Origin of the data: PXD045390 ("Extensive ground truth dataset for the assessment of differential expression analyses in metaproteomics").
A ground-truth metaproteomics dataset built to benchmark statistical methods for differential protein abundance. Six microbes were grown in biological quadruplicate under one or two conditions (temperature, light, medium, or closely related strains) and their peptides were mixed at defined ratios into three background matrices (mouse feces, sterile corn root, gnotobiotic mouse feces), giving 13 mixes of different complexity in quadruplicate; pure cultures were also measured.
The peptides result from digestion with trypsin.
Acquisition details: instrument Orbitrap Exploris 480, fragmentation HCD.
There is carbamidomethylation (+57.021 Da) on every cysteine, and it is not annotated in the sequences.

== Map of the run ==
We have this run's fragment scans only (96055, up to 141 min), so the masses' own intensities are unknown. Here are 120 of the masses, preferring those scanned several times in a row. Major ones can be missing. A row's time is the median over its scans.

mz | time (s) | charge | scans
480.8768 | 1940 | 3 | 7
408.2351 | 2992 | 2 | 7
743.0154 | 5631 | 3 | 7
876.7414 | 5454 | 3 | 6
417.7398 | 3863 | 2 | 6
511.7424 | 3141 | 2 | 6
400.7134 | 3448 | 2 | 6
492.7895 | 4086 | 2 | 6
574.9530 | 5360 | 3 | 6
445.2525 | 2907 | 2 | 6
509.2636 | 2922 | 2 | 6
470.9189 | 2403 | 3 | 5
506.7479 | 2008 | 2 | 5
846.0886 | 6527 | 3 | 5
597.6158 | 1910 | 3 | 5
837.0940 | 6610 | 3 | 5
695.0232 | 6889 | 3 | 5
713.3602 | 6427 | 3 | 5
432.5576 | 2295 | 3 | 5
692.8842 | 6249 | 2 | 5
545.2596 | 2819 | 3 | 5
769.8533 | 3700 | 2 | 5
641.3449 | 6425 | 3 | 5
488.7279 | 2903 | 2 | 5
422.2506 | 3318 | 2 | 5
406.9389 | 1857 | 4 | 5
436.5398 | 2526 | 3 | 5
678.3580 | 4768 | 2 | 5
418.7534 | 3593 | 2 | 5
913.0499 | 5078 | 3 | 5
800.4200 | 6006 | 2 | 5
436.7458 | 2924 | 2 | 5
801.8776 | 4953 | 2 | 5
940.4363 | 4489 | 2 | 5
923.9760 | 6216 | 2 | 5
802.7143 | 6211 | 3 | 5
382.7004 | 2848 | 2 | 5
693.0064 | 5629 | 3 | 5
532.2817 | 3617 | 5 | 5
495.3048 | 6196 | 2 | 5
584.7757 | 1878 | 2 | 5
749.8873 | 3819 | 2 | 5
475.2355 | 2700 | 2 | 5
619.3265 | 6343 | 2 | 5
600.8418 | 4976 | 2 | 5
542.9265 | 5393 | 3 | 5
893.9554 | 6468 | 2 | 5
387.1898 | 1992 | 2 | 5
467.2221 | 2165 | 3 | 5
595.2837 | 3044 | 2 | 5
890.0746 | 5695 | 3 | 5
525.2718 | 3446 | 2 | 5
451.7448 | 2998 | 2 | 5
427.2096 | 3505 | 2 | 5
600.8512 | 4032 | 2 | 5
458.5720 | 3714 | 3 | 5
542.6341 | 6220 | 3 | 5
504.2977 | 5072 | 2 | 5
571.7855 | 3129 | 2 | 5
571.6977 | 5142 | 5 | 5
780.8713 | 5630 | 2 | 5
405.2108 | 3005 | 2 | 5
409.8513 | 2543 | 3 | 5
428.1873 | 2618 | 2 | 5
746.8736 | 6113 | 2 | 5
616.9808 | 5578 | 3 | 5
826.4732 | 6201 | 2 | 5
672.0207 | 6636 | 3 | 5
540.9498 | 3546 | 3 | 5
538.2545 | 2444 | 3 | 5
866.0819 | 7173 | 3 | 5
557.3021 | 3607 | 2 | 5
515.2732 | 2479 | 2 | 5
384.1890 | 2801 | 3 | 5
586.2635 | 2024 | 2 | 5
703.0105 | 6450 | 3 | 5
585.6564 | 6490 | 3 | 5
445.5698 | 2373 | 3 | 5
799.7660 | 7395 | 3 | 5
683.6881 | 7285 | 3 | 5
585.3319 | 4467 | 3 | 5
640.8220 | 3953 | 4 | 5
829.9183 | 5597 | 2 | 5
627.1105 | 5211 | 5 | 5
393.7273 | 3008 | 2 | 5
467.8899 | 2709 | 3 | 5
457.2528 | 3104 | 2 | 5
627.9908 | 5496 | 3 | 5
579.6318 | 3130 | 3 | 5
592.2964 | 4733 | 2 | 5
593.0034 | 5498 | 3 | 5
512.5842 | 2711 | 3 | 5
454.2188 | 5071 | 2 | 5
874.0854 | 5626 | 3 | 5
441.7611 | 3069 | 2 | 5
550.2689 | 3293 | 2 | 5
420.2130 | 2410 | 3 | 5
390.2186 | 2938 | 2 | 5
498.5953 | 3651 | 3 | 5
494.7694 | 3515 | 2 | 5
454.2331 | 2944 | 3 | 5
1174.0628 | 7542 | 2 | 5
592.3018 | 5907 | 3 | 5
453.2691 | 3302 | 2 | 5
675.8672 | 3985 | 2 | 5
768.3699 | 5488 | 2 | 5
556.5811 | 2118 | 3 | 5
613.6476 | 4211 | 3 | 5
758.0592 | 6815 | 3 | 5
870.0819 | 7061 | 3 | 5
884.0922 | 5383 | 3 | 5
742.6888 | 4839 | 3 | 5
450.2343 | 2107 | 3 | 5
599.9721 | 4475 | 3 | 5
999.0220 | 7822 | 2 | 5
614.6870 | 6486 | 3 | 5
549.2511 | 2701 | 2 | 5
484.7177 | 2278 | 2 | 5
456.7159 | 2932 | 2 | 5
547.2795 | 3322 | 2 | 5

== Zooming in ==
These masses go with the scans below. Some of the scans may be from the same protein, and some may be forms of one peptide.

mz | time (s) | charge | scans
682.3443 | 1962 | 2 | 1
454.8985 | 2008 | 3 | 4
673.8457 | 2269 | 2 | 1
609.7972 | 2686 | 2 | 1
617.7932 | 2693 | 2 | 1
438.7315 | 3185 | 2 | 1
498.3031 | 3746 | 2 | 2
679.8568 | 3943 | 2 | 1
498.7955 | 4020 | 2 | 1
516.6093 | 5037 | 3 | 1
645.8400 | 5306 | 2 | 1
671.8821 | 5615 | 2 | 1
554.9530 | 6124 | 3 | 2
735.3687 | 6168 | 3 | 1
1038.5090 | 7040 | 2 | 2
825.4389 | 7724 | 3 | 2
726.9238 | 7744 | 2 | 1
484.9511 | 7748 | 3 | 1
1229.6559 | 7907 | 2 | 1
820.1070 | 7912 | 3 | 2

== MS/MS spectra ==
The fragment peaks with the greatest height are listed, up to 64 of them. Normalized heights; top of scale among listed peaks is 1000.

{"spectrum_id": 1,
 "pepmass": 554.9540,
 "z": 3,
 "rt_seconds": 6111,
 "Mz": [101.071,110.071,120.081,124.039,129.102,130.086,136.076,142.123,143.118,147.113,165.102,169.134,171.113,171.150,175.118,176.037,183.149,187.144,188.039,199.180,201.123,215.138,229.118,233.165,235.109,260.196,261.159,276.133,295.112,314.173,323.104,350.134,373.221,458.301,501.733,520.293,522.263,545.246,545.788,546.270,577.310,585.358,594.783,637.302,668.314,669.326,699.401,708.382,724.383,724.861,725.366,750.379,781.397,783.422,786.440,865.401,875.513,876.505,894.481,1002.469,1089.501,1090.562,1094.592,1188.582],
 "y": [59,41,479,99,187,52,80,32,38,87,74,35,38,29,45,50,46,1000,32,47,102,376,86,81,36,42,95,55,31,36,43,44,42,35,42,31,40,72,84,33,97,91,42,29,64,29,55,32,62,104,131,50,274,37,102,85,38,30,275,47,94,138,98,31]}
Peptide matches: {"TILFVSHDLDEAFR": "99%"}
Protein: ATP-binding component of ABC transporter (qatV1, Q1MDF4, Rhizobium johnstonii)
Fragment annotation: 110.071: Imm-H, 120.081: Imm-F, 175.118: y1, 187.144: a2, 201.123: DL-CO internal, 215.138: b2, 229.118: DL internal, 233.165: LF-CO internal, 261.159: LF internal, 501.733: y8++, 522.263: y4, 545.246: y9++, 594.783: y10++, 637.302: y5, 668.314: y11++, 724.861: y12++, 725.366: y12++ M+1, 750.379: y6, 781.397: y13++, 865.401: y7, 1002.469: y8, 1089.501: y9, 1188.582: y10

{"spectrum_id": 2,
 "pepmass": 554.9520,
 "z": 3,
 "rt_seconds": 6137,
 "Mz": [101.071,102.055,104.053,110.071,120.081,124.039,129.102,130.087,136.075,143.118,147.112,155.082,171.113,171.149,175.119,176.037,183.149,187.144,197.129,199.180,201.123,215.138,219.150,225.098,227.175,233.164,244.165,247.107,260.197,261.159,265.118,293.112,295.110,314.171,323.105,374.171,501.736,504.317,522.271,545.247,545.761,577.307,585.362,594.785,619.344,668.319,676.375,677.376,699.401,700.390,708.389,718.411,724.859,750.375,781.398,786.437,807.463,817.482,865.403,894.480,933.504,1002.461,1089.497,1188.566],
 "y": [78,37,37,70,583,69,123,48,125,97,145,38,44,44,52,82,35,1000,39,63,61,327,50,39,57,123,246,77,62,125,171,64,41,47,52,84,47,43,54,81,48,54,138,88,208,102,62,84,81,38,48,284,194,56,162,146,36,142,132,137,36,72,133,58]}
Same precursor as scan 1 and at about the same time. Shared peaks include that scan's y8++, y9, y9++, y10, y10++, y11++, y12++ and y13++.
Peptide matches: {"TILFVSHDLDEAFR": "99%"}
Protein: ATP-binding component of ABC transporter (qatV1, Q1MDF4, Rhizobium johnstonii)
Fragment annotation: 102.055: Imm-E, 110.071: Imm-H, 120.081: Imm-F, 175.119: y1, 187.144: a2, 197.129: b2-H2O, 199.180: IL-CO internal, 215.138: b2, 225.098: SH internal, 227.175: IL internal, 233.164: LF-CO internal, 261.159: LF internal, 501.736: y8++, 522.271: y4, 545.247: y9++, 594.785: y10++, 668.319: y11++, 724.859: y12++, 750.375: y6, 781.398: y13++, 865.403: y7, 1002.461: y8, 1089.497: y9, 1188.566: y10

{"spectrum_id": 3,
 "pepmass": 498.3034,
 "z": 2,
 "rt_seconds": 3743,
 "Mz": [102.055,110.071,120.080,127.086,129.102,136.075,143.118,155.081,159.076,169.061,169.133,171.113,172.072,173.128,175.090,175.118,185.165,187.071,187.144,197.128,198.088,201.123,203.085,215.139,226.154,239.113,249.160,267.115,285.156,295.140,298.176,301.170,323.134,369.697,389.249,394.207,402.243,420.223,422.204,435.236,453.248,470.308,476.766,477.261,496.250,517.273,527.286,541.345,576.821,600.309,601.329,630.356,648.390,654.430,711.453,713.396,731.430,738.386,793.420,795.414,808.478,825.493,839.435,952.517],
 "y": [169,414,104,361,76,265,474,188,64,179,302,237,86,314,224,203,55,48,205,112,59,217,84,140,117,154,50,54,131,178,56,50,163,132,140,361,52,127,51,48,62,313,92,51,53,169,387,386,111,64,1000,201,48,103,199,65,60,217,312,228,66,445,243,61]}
Peptide matches: {"AVNGLAPVVR": "99%"}
Protein: ATP-binding component of ABC transporter (qatV1, Q1MDF4, Rhizobium johnstonii)
Fragment annotation: 143.118: a2, 171.113: b2, 175.118: y1, 285.156: b3, 470.308: y4, 541.345: y5, 654.430: y6, 711.453: y7, 825.493: y8
Likely interfering peptide: EGGPVTLTHPDITR, 3+, precursor 498.26. Ions: 187.071: b2, 389.249: y3, 601.329: y5, 738.386: y6, 839.435: y7, 952.517: y8

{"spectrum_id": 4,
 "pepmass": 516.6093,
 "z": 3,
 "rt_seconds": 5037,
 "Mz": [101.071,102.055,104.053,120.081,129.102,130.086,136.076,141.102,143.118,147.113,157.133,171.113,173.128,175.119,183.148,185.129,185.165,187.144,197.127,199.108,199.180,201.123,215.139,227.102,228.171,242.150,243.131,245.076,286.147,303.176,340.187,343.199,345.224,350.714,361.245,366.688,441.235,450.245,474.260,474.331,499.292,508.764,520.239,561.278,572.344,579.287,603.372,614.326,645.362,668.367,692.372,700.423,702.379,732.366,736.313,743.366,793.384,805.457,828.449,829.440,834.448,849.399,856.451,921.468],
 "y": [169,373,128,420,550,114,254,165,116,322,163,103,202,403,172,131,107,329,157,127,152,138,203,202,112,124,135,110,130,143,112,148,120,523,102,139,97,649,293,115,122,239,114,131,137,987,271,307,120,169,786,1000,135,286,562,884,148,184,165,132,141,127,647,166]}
Peptide matches: {"TRLQDELLEFQR": "99%"}
Protein: ATP-binding component of ABC transporter (qatV1, Q1MDF4, Rhizobium johnstonii)
Fragment annotation: 101.071: Imm-Q, 102.055: Imm-E, 120.081: Imm-F, 175.119: y1, 286.147: y2-NH3, 303.176: y2, 450.245: y3, 499.292: b4, 561.278: y4-H2O, 579.287: y4, 614.326: b5, 692.372: y5, 743.366: b6, 805.457: y6, 856.451: b7

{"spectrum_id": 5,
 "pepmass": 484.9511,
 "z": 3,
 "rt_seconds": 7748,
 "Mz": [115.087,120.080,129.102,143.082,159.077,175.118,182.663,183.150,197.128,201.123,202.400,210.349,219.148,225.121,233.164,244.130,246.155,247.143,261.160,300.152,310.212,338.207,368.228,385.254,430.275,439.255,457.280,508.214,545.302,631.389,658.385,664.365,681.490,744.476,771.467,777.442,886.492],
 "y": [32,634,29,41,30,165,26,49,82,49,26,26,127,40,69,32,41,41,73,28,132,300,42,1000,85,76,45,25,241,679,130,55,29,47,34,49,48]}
Peptide matches: {"AATPLIDILDALAR": "99%"}
Protein: ATP-binding component of ABC transporter (qatV1, Q1MDF4, Rhizobium johnstonii)
Fragment annotation: 115.087: a2, 143.082: b2, 175.118: y1, 244.130: b3, 246.155: y2, 300.152: LDA internal, 430.275: y4, 439.255: PLID internal, 545.302: y5, 658.385: y6, 664.365: b7-H2O, 771.467: y7, 777.442: b8-H2O, 886.492: y8

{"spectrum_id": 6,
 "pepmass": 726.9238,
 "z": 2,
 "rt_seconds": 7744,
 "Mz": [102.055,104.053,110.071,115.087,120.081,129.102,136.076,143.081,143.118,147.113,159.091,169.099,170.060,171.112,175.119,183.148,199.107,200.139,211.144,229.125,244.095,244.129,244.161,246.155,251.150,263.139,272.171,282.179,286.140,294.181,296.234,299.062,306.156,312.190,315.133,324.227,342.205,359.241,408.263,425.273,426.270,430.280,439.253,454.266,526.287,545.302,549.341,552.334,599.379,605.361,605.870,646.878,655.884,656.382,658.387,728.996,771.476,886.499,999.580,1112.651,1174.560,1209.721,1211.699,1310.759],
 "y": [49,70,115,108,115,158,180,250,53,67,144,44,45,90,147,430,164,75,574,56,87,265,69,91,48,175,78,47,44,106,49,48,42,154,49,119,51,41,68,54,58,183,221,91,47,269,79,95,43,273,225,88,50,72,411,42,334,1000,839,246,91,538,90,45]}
Same neutral mass as scan 5, at another charge and at about the same time. The peaks in common include that scan's b3, y1, y2, y4, y5, y6, y7 and y8.
Peptide matches: {"AATPLIDILDALAR": "99%"}
Protein: ATP-binding component of ABC transporter (qatV1, Q1MDF4, Rhizobium johnstonii)
Fragment annotation: 115.087: a2, 143.081: b2, 171.112: TP-CO internal, 175.119: y1, 183.148: PL-CO internal, 199.107: TP internal, 211.144: PL internal, 229.125: y2-NH3, 244.129: b3, 246.155: y2, 294.181: TPL-H2O internal, 312.190: TPL internal, 324.227: PLI internal, 359.241: y3, 425.273: TPLI internal, 426.270: a5, 430.280: y4, 439.253: PLID internal, 454.266: b5, 545.302: y5, 549.341: b6-H2O, 552.334: PLIDI internal, 605.361: y11++, 646.878: y12-H2O++, 655.884: y12++, 656.382: y12++ M+1, 658.387: y6, 771.476: y7, 886.499: y8, 999.580: y9, 1112.651: y10, 1209.721: y11, 1310.759: y12

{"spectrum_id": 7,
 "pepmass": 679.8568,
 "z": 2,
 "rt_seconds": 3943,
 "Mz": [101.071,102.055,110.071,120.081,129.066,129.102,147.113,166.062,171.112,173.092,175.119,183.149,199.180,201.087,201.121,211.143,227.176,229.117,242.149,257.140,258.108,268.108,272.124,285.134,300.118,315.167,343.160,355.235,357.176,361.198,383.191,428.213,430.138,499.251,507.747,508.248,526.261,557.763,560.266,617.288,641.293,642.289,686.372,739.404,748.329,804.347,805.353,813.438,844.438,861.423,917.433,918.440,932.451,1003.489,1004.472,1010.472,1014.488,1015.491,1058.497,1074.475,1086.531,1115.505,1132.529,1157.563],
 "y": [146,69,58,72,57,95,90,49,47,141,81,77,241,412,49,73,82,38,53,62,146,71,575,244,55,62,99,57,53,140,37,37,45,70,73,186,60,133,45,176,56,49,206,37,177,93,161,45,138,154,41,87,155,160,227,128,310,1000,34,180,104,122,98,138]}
Peptide matches: {"IIQCGTPDDIVK": "75%", "none of these": "25%"}
Protein: ATP-binding component of ABC transporter (qatV1, Q1MDF4, Rhizobium johnstonii), if the peptide is right
Fragment annotation: 101.071: Imm-Q, 129.102: y1-H2O, 147.113: y1, 199.180: a2, 227.176: b2, 355.235: b3, 557.763: y10-H2O++, 686.372: y6, 844.438: y8, 1004.472: y9, 1115.505: y10-NH3, 1132.529: y10
Likely interfering peptide: AEAAPLYDTYSR, 2+, precursor 678.82. Ions: 175.119: y1, 201.087: b2, 272.124: b3, 343.160: b4, 526.261: y4, 641.293: y5, 804.347: y6, 917.433: y7, 1014.488: y8

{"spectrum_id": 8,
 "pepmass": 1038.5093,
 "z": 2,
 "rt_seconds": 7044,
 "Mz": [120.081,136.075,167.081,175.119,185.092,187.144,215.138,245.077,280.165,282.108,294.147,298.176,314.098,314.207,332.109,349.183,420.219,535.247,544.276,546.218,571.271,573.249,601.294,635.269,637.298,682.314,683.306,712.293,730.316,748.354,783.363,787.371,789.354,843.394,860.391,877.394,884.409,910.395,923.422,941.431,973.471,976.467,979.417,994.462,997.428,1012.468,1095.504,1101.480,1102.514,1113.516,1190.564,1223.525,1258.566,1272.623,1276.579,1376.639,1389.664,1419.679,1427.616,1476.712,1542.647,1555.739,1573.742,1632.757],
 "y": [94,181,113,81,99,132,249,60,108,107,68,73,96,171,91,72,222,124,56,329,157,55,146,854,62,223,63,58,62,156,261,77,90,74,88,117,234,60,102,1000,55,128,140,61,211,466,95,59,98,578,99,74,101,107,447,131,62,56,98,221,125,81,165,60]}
Peptide matches: {"SVAENVGFGLELAGMPEAER": "80%", "TVADNVGFGLELAGMPEAER": "10%"}
Another sequence also explains some of the peaks.
Fragment annotation (top candidate): 120.081: Imm-F, 175.119: y1, 601.294: y5, 789.354: y7, 843.394: b9-H2O, 860.391: y8, 973.471: y9, 1102.514: y10, 1272.623: y12, 1419.679: y13, 1476.712: y14, 1555.739: b16-NH3

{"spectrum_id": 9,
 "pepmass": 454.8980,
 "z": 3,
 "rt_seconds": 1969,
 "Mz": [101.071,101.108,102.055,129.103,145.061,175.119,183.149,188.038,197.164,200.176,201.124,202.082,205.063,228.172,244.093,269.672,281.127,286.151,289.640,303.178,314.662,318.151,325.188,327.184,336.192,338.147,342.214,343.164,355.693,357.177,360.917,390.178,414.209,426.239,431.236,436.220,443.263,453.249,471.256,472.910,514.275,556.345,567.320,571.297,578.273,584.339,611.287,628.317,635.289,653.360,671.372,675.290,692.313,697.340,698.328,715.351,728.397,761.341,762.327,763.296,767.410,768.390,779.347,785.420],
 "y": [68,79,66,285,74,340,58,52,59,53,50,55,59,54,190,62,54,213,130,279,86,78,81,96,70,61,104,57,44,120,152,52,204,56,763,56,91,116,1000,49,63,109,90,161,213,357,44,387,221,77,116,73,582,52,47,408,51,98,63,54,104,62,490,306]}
Peptide matches: {"KVNELSGGM(+15.99)QQR": "99%"}
Protein: ATP-binding component of ABC transporter (qatV1, Q1MDF4, Rhizobium johnstonii)
Fragment annotation: 101.071: Imm-Q, 101.108: a1, 102.055: Imm-E, 145.061: SG internal, 175.119: y1, 200.176: a2, 201.124: LS internal, 202.082: SGG internal, 205.063: GM(+15.99) internal, 228.172: b2, 244.093: NE internal, 281.127: y4-NH3++, 286.151: y2-NH3, 289.640: y4++, 303.178: y2, 318.151: y5++, 325.188: b3-NH3, 327.184: b6-H2O++, 336.192: b6++, 338.147: y6-NH3++, 342.214: b3, 343.164: VNE internal, 355.693: b7-H2O++, 357.177: NEL internal, 390.178: y7++, 414.209: y3-NH3, 431.236: y3, 443.263: a4, 453.249: b4-H2O, 471.256: b4, 514.275: y4-CH4SO, 556.345: a5, 567.320: b5-NH3, 571.297: y5-CH4SO, 578.273: y4, 584.339: b5, 628.317: y6-CH4SO, 635.289: y5, 653.360: b6-H2O, 671.372: b6, 675.290: y6-NH3, 692.313: y6, 715.351: y7-CH4SO, 728.397: b7, 761.341: y7-H2O, 762.327: y7-NH3, 767.410: b8-H2O, 768.390: b8-NH3, 779.347: y7, 785.420: b8

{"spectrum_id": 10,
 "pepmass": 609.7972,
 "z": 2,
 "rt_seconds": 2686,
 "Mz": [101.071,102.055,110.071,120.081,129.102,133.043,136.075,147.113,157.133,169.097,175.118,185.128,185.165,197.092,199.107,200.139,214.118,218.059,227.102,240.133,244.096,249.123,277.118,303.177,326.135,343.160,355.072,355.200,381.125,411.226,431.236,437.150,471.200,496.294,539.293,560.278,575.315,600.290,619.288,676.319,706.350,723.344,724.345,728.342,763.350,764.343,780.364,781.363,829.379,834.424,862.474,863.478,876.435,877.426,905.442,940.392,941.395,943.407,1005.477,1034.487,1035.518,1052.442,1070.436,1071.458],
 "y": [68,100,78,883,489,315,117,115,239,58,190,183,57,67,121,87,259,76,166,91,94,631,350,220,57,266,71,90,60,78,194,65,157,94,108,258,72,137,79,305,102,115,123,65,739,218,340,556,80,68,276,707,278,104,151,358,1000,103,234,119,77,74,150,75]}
Relative to scan 9, the neutral mass is about 144.09 Da lighter. Recurring here: scan 9's y1, y2 and y3.
Peptide matches: {"VNELSGGMQQR": "99%"}
Protein: ATP-binding component of ABC transporter (qatV1, Q1MDF4, Rhizobium johnstonii)
Fragment annotation: 101.071: Imm-Q, 102.055: Imm-E, 175.118: y1, 197.092: b2-NH3, 214.118: b2, 303.177: y2, 326.135: b3-NH3, 343.160: b3, 431.236: y3, 676.319: y6, 763.350: y7, 876.435: y8, 1005.477: y9
Likely interfering peptide: FECGYEQGAR, 2+, precursor 608.76. Ions: 277.118: b2, 437.150: b3, 560.278: y5, 723.344: y6, 780.364: y7, 940.392: y8

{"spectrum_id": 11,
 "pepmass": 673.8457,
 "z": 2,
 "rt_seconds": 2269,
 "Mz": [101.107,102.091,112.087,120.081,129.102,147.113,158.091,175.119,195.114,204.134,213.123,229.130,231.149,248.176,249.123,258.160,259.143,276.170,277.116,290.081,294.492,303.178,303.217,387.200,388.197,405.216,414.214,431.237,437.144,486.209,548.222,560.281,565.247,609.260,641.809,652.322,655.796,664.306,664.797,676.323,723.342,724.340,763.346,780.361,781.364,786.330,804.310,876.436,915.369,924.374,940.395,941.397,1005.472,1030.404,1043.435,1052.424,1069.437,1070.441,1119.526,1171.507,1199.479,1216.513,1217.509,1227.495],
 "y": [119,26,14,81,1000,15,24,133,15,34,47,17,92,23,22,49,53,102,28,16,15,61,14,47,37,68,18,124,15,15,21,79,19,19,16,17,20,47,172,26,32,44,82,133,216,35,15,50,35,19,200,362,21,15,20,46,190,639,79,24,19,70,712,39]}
Compared with scan 9, this peptide measures about 16.00 Da lighter. Recurring here: scan 9's y1, y2 and y3. Moved by the same mass: that scan's y6 to 676.323, y7 to 763.346.
Peptide matches: {"KVNELSGGMQQR": "90%"}
Protein: ATP-binding component of ABC transporter (qatV1, Q1MDF4, Rhizobium johnstonii)
Fragment annotation: 101.107: a1, 112.087: Imm-R-NH3, 158.091: y1-NH3, 175.119: y1, 303.178: y2, 414.214: y3-NH3, 431.237: y3, 676.323: y6, 763.346: y7, 876.436: y8, 1005.472: y9, 1119.526: y10
Likely interfering peptide: KFECGYEQGAR, 2+, precursor 672.80. Ions: 276.170: b2, 405.216: b3, 560.281: y5, 565.247: b4, 723.342: y6, 780.361: y7, 940.395: y8, 1069.437: y9, 1216.513: y10

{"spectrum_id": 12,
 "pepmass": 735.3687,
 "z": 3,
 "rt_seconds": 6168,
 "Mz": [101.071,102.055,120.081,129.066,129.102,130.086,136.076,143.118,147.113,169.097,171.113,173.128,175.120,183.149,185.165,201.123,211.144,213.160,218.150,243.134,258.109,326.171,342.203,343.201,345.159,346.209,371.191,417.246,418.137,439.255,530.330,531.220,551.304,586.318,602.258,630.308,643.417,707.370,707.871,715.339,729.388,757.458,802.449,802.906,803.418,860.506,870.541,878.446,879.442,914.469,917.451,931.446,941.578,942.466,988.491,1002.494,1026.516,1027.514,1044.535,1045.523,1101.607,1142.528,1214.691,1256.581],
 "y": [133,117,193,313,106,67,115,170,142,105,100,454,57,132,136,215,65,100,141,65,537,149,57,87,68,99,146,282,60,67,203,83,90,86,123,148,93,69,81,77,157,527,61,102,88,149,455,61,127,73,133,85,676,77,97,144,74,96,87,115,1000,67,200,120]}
Peptide matches: {"TVADNVGFGLELAGMPEAERK": "90%"}
Protein: ATP-binding component of ABC transporter (qatV1, Q1MDF4, Rhizobium johnstonii)
Fragment annotation: 102.055: Imm-E, 120.081: Imm-F, 129.102: y1-H2O, 130.086: y1-NH3, 147.113: y1, 173.128: a2, 201.123: b2, 729.388: y6, 802.906: y15++, 917.451: y8, 988.491: y9, 1002.494: y19++

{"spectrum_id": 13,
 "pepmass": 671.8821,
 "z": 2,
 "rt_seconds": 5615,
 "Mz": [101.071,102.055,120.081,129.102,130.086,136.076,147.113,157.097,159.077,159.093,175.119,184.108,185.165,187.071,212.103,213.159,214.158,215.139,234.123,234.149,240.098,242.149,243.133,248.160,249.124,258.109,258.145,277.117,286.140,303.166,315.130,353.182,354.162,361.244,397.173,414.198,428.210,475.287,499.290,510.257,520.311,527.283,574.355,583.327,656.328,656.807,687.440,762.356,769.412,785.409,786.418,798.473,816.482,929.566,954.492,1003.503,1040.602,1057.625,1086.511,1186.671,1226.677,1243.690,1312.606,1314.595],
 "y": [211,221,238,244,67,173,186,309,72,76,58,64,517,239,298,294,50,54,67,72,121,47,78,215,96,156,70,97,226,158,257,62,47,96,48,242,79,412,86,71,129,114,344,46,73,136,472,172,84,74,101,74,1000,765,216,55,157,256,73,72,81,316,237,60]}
Peptide matches: {"VGEQLELVNLTK": "99%"}
Protein: ATP-binding component of ABC transporter (qatV1, Q1MDF4, Rhizobium johnstonii)
Fragment annotation: 101.071: Imm-Q, 102.055: Imm-E, 129.102: a2, 130.086: y1-NH3, 147.113: y1, 157.097: b2, 159.077: GE-CO internal, 185.165: LV-CO internal, 187.071: GE internal, 213.159: LV internal, 215.139: LT internal, 240.098: EQ-H2O internal, 242.149: QL internal, 243.133: LE internal, 248.160: y2, 258.109: EQ internal, 258.145: a3, 286.140: b3, 315.130: GEQ internal, 361.244: y3, 397.173: b4-NH3, 414.198: b4, 475.287: y4, 499.290: a5, 510.257: b5-NH3, 520.311: y9-H2O++, 527.283: b5, 574.355: y5, 656.328: b6, 687.440: y6, 769.412: b7, 798.473: y7-H2O, 816.482: y7, 929.566: y8, 1040.602: y9-NH3, 1057.625: y9, 1186.671: y10, 1243.690: y11

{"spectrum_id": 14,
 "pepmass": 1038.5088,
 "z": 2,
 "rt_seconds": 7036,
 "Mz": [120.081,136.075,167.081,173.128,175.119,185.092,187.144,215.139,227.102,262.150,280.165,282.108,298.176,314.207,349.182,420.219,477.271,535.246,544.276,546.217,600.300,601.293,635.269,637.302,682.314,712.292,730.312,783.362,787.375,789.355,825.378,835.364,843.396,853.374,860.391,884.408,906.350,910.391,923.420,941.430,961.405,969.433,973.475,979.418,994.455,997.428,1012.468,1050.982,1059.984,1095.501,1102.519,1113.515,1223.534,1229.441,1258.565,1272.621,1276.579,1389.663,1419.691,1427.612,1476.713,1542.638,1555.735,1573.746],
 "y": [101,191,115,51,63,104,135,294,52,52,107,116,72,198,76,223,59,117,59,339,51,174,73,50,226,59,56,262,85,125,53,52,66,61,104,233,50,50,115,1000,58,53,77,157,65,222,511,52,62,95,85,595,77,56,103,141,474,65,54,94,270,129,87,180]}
Peptide matches: {"SVAENVGFGLELAGMPEAER": "80%", "TVADNVGFGLELAGMPEAER": "10%"}
Another sequence also explains some of the peaks.
Fragment annotation (top candidate): 120.081: Imm-F, 175.119: y1, 600.300: b6, 601.293: y5, 789.355: y7, 843.396: b9-H2O, 860.391: y8, 973.475: y9, 1102.519: y10, 1272.621: y12, 1419.691: y13, 1476.713: y14, 1555.735: b16-NH3

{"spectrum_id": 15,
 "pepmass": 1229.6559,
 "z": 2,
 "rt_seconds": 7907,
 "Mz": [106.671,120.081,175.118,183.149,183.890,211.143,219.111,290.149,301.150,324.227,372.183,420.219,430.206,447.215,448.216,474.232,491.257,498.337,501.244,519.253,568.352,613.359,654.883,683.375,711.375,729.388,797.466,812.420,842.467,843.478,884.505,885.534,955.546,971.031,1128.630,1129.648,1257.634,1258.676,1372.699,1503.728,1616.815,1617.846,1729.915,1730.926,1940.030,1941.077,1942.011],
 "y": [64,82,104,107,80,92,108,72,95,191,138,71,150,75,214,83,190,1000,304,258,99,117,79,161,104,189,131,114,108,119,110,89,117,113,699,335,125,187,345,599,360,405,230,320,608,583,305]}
Peptide matches: {"AFATGAPILLMDEPFSALDPLIR": "99%"}
Protein: ATP-binding component of ABC transporter (qatV1, Q1MDF4, Rhizobium johnstonii)
Fragment annotation: 120.081: Imm-F, 175.118: y1, 183.149: PI-CO internal, 211.143: PI internal, 219.111: b2, 290.149: b3, 301.150: ATGA internal, 324.227: PIL internal, 420.219: a5, 430.206: b5-H2O, 448.216: b5, 491.257: a6, 498.337: y4, 501.244: b6-H2O, 519.253: b6, 568.352: PILLM internal, 613.359: y5, 683.375: PILLMD internal, 711.375: b8-H2O, 729.388: b8, 797.466: y7, 842.467: b9, 884.505: y8, 955.546: b10, 1128.630: y10, 1372.699: y12, 1503.728: y13, 1616.815: y14, 1729.915: y15, 1730.926: y15 M+1, 1940.030: y17

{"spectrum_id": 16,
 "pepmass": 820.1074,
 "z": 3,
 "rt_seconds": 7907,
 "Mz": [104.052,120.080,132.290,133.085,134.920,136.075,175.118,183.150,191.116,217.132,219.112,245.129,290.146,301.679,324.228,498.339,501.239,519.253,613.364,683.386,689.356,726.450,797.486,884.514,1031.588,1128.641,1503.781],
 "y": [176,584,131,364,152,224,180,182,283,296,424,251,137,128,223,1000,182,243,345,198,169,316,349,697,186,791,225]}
Same neutral mass as scan 15, in a different charge state and at about the same time. Shared peaks include scan 15's b2, b3, b6, y1, y4, y5, y8 and y10.
Peptide matches: {"AFATGAPILLMDEPFSALDPLIR": "99%"}
Protein: ATP-binding component of ABC transporter (qatV1, Q1MDF4, Rhizobium johnstonii)
Fragment annotation: 104.052: Imm-M, 120.080: Imm-F, 175.118: y1, 191.116: a2, 219.112: b2, 245.129: LM internal, 290.146: b3, 324.228: PIL internal, 498.339: y4, 501.239: b6-H2O, 519.253: b6, 613.364: y5, 726.450: y6, 797.486: y7, 884.514: y8, 1031.588: y9, 1128.641: y10

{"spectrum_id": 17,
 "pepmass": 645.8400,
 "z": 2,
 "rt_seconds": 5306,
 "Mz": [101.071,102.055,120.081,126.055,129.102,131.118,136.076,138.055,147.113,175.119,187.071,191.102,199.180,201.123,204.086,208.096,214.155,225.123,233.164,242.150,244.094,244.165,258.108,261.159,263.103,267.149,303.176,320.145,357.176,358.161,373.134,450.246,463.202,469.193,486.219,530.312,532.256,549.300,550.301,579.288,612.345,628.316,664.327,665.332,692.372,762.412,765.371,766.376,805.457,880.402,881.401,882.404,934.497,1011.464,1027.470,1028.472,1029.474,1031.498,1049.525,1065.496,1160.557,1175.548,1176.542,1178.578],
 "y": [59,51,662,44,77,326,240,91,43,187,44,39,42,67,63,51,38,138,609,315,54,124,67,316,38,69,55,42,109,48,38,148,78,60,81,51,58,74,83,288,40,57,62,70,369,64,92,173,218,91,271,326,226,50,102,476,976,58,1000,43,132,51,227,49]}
Against scan 4, the neutral mass is about 257.14 Da lighter. Recurring here: that scan's y1, y2, y3, y4, y5 and y6. Moved by the same mass: that scan's b4 to 242.150 (b2 here), b5 to 357.176 (b3 here), b6 to 486.219 (b4 here).
Peptide matches: {"LQDELLEFQR": "99%"}
Protein: ATP-binding component of ABC transporter (qatV1, Q1MDF4, Rhizobium johnstonii)
Fragment annotation: 101.071: Imm-Q, 102.055: Imm-E, 120.081: Imm-F, 175.119: y1, 214.155: a2, 225.123: b2-NH3, 242.150: b2, 303.176: y2, 357.176: b3, 358.161: DEL internal, 373.134: QDE internal, 450.246: y3, 469.193: b4-NH3, 486.219: b4, 579.288: y4, 692.372: y5, 805.457: y6, 934.497: y7, 1049.525: y8, 1160.557: y9-NH3
Likely interfering peptide: IFFDTDSSSIR, 2+, precursor 644.31. Ions: 261.159: b2, 549.300: y5, 664.327: y6, 765.371: y7, 880.402: y8, 1027.470: y9

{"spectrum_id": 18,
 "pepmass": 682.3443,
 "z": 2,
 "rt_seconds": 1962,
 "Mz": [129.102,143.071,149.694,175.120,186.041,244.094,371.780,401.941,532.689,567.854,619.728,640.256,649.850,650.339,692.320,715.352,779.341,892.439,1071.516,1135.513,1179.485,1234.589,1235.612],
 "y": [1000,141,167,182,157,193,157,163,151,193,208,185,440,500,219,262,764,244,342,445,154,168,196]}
Peptide matches: {"KVNELSGGM(+15.99)QQR via the M+1 peak": "99%"}
Protein: ATP-binding component of ABC transporter (qatV1, Q1MDF4, Rhizobium johnstonii)
Fragment annotation: 175.120: y1, 649.850: parent-CH4SO++, 692.320: y6, 715.352: y7-CH4SO, 779.341: y7, 892.439: y8, 1135.513: y10, 1234.589: y11

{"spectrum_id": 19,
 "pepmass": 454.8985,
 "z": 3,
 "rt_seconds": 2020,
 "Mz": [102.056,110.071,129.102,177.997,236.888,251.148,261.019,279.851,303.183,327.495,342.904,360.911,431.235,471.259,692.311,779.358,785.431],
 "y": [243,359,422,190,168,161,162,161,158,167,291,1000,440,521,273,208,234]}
Same precursor as scan 9. Recurring here: that scan's b4, b8, y2, y3, y6 and y7.
Peptide matches: {"KVNELSGGM(+15.99)QQR": "99%"}
Protein: ATP-binding component of ABC transporter (qatV1, Q1MDF4, Rhizobium johnstonii)
Fragment annotation: 102.056: Imm-E, 303.183: y2, 431.235: y3, 471.259: b4, 692.311: y6, 779.358: y7, 785.431: b8

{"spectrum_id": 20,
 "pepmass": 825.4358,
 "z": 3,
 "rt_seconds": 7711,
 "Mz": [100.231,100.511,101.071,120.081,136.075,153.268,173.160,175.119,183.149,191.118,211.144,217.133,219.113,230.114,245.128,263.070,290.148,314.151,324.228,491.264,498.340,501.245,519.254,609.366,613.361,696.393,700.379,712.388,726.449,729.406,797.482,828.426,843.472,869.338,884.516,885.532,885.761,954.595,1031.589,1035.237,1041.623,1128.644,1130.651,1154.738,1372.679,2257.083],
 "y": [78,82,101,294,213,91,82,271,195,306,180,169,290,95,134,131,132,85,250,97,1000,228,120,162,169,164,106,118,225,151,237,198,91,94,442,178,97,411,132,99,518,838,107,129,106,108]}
Compared with scan 16, this peptide measures about 15.99 Da heavier. Recurring here: that scan's y1, y4, y5, y6, y7, y8, y9 and y10.
Peptide matches: {"AFATGAPILLM(+15.99)DEPFSALDPLIR": "99%"}
Protein: ATP-binding component of ABC transporter (qatV1, Q1MDF4, Rhizobium johnstonii)
Fragment annotation: 120.081: Imm-F, 175.119: y1, 183.149: PI-CO internal, 191.118: a2, 211.144: PI internal, 217.133: PF-CO internal, 219.113: b2, 230.114: ATG internal, 245.128: PF internal, 263.070: M(+15.99)D internal, 290.148: b3, 324.228: PIL internal, 491.264: a6, 498.340: y4, 501.245: b6-H2O, 519.254: b6, 613.361: y5, 726.449: y6, 729.406: b8, 797.482: y7, 884.516: y8, 1031.589: y9, 1128.644: y10

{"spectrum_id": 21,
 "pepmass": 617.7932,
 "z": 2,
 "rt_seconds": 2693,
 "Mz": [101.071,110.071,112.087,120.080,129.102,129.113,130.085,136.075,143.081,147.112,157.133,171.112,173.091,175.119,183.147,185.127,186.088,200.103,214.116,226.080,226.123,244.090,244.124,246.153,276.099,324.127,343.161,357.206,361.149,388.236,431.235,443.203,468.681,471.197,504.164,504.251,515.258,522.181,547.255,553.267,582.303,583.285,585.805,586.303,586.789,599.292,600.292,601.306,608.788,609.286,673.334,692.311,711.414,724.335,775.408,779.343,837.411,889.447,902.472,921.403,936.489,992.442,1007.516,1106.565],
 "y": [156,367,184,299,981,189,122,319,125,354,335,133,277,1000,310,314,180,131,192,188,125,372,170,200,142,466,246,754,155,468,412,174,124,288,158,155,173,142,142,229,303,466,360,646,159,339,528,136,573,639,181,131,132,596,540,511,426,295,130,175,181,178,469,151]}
Against scan 10, the neutral mass is about 15.99 Da heavier. The peaks in common include scan 10's b2, b3, y1 and y3. Moved by the same mass: that scan's y6 to 692.311, y7 to 779.343.
Peptide matches: {"VNELSGGM(+15.99)QQR": "99%"}
Protein: ATP-binding component of ABC transporter (qatV1, Q1MDF4, Rhizobium johnstonii)
Fragment annotation: 101.071: Imm-Q, 112.087: Imm-R-NH3, 129.113: Imm-R, 175.119: y1, 214.116: b2, 343.161: b3, 431.235: y3, 600.292: b6, 608.788: parent-H2O++, 609.286: parent-NH3++, 692.311: y6, 779.343: y7
Likely interfering peptide: KVAVIGYGSQGR, 2+, precursor 617.85. Ions: 504.251: y5, 724.335: y7, 936.489: y9, 1007.516: y10

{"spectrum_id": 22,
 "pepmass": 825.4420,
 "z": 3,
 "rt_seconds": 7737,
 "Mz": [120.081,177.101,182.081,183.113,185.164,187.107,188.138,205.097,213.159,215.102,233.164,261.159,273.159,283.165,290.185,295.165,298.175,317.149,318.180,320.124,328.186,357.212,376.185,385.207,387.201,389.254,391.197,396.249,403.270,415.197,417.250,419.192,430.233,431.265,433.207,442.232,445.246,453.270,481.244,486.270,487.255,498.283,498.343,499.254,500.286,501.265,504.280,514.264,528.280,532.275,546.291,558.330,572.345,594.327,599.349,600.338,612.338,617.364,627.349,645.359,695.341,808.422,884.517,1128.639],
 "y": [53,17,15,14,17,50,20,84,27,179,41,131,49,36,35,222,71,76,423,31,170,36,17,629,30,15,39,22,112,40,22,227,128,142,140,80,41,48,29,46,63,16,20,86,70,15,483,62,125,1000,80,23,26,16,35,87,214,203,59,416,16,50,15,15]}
Same precursor as scan 20 and at about the same time. The peaks in common include scan 20's y4, y8 and y10.
Peptide matches: {"AFATGAPILLM(+15.99)DEPFSALDPLIR": "55%", "ALRRELQETGHAAAQAATLVPDR": "5%", "none of these": "40%"}
Another sequence also explains some of the peaks.
Protein: ATP-binding component of ABC transporter (qatV1, Q1MDF4, Rhizobium johnstonii), if the peptide is right
Fragment annotation (top candidate): 120.081: Imm-F, 391.197: b4, 498.343: y4, 884.517: y8, 1128.639: y10

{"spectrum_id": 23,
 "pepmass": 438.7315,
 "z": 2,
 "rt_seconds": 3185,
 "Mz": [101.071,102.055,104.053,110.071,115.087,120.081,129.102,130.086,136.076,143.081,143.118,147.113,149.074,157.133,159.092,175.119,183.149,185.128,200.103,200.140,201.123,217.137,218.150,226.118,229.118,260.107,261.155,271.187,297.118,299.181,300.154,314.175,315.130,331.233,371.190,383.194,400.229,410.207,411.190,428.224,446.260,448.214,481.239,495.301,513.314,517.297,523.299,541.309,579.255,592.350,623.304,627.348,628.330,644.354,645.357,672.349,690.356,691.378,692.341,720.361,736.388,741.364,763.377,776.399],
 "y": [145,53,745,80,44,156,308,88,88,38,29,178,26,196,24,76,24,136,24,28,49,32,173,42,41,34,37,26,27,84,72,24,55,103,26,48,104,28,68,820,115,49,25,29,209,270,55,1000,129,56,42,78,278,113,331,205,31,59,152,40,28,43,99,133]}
Peptide matches: {"IAIMESGR": "80%", "none of these": "20%"}
Protein: ATP-binding component of ABC transporter (qatV1, Q1MDF4, Rhizobium johnstonii), if the peptide is right
Fragment annotation: 102.055: Imm-E, 104.053: Imm-M, 157.133: a2, 175.119: y1, 185.128: b2, 448.214: y4, 579.255: y5, 692.341: y6, 763.377: y7
Likely interfering peptide: RAAELMQADLAK, 3+, precursor 439.57. Ions: 147.113: y1, 218.150: y2, 299.181: b3, 331.233: y3, 428.224: b4, 446.260: y4, 517.297: y5, 541.309: b5, 645.357: y6, 672.349: b6, 776.399: y7

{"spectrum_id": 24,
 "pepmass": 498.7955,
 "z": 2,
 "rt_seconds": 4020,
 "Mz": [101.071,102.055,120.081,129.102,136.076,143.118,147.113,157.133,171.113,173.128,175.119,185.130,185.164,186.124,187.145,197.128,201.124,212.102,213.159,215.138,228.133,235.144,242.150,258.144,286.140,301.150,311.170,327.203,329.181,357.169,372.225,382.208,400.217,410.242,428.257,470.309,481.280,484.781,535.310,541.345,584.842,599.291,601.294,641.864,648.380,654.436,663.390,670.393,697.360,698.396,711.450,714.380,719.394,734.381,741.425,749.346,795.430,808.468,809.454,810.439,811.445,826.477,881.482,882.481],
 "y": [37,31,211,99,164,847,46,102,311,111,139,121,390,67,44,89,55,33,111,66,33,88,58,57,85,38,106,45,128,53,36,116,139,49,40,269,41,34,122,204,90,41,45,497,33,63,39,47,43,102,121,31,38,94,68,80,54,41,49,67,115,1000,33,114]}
Against scan 3, the neutral mass is about 0.98 Da heavier. Recurring here: scan 3's b2, y1, y4, y5 and y7. Moved by the same mass: that scan's b3 to 286.140, y8 to 826.477.
Peptide matches: {"AVN(+0.98)GLAPVVR": "99%"}
Protein: ATP-binding component of ABC transporter (qatV1, Q1MDF4, Rhizobium johnstonii)
Fragment annotation: 143.118: a2, 157.133: LA-CO internal, 171.113: b2, 175.119: y1, 185.130: LA internal, 197.128: PV internal, 242.150: GLA internal, 258.144: a3, 286.140: b3, 470.309: y4, 541.345: y5, 711.450: y7, 809.454: y8-NH3, 826.477: y8

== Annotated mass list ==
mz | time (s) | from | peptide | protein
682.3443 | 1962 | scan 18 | KVNELSGGM(+15.99)QQR via the M+1 peak | qatV1
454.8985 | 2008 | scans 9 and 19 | KVNELSGGM(+15.99)QQR | qatV1
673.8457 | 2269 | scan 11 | KVNELSGGMQQR | qatV1
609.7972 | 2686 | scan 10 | VNELSGGMQQR | qatV1
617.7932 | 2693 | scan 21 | VNELSGGM(+15.99)QQR | qatV1
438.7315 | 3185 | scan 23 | IAIMESGR (uncertain) | qatV1, if the peptide is right
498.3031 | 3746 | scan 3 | AVNGLAPVVR | qatV1
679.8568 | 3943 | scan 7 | IIQCGTPDDIVK (uncertain) | qatV1, if the peptide is right
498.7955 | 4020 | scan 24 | AVN(+0.98)GLAPVVR | qatV1
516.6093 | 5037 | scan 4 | TRLQDELLEFQR | qatV1
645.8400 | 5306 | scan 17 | LQDELLEFQR | qatV1
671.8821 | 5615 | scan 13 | VGEQLELVNLTK | qatV1
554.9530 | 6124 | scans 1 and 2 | TILFVSHDLDEAFR | qatV1
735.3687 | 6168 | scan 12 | TVADNVGFGLELAGMPEAERK | qatV1
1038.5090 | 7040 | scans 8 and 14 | SVAENVGFGLELAGMPEAER (uncertain) | -
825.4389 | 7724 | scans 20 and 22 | AFATGAPILLM(+15.99)DEPFSALDPLIR | qatV1
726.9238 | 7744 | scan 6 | AATPLIDILDALAR | qatV1
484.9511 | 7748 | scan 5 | AATPLIDILDALAR | qatV1
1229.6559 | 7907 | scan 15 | AFATGAPILLMDEPFSALDPLIR | qatV1
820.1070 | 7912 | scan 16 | AFATGAPILLMDEPFSALDPLIR | qatV1

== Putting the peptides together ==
- Scans 1, 2, 3, 4, 5, 6, 9, 10, 11, 12, 13, 15, 16, 17, 18, 19, 20, 21 and 24: 10 peptides of ATP-binding component of ABC transporter (qatV1, Q1MDF4, Rhizobium johnstonii). These scans cover residues 72-81, 125-145, 148-159, 164-175, 181-215, 220-233 and 302-315 of its 350 residues. Scans 7, 22 and 23 may belong here too.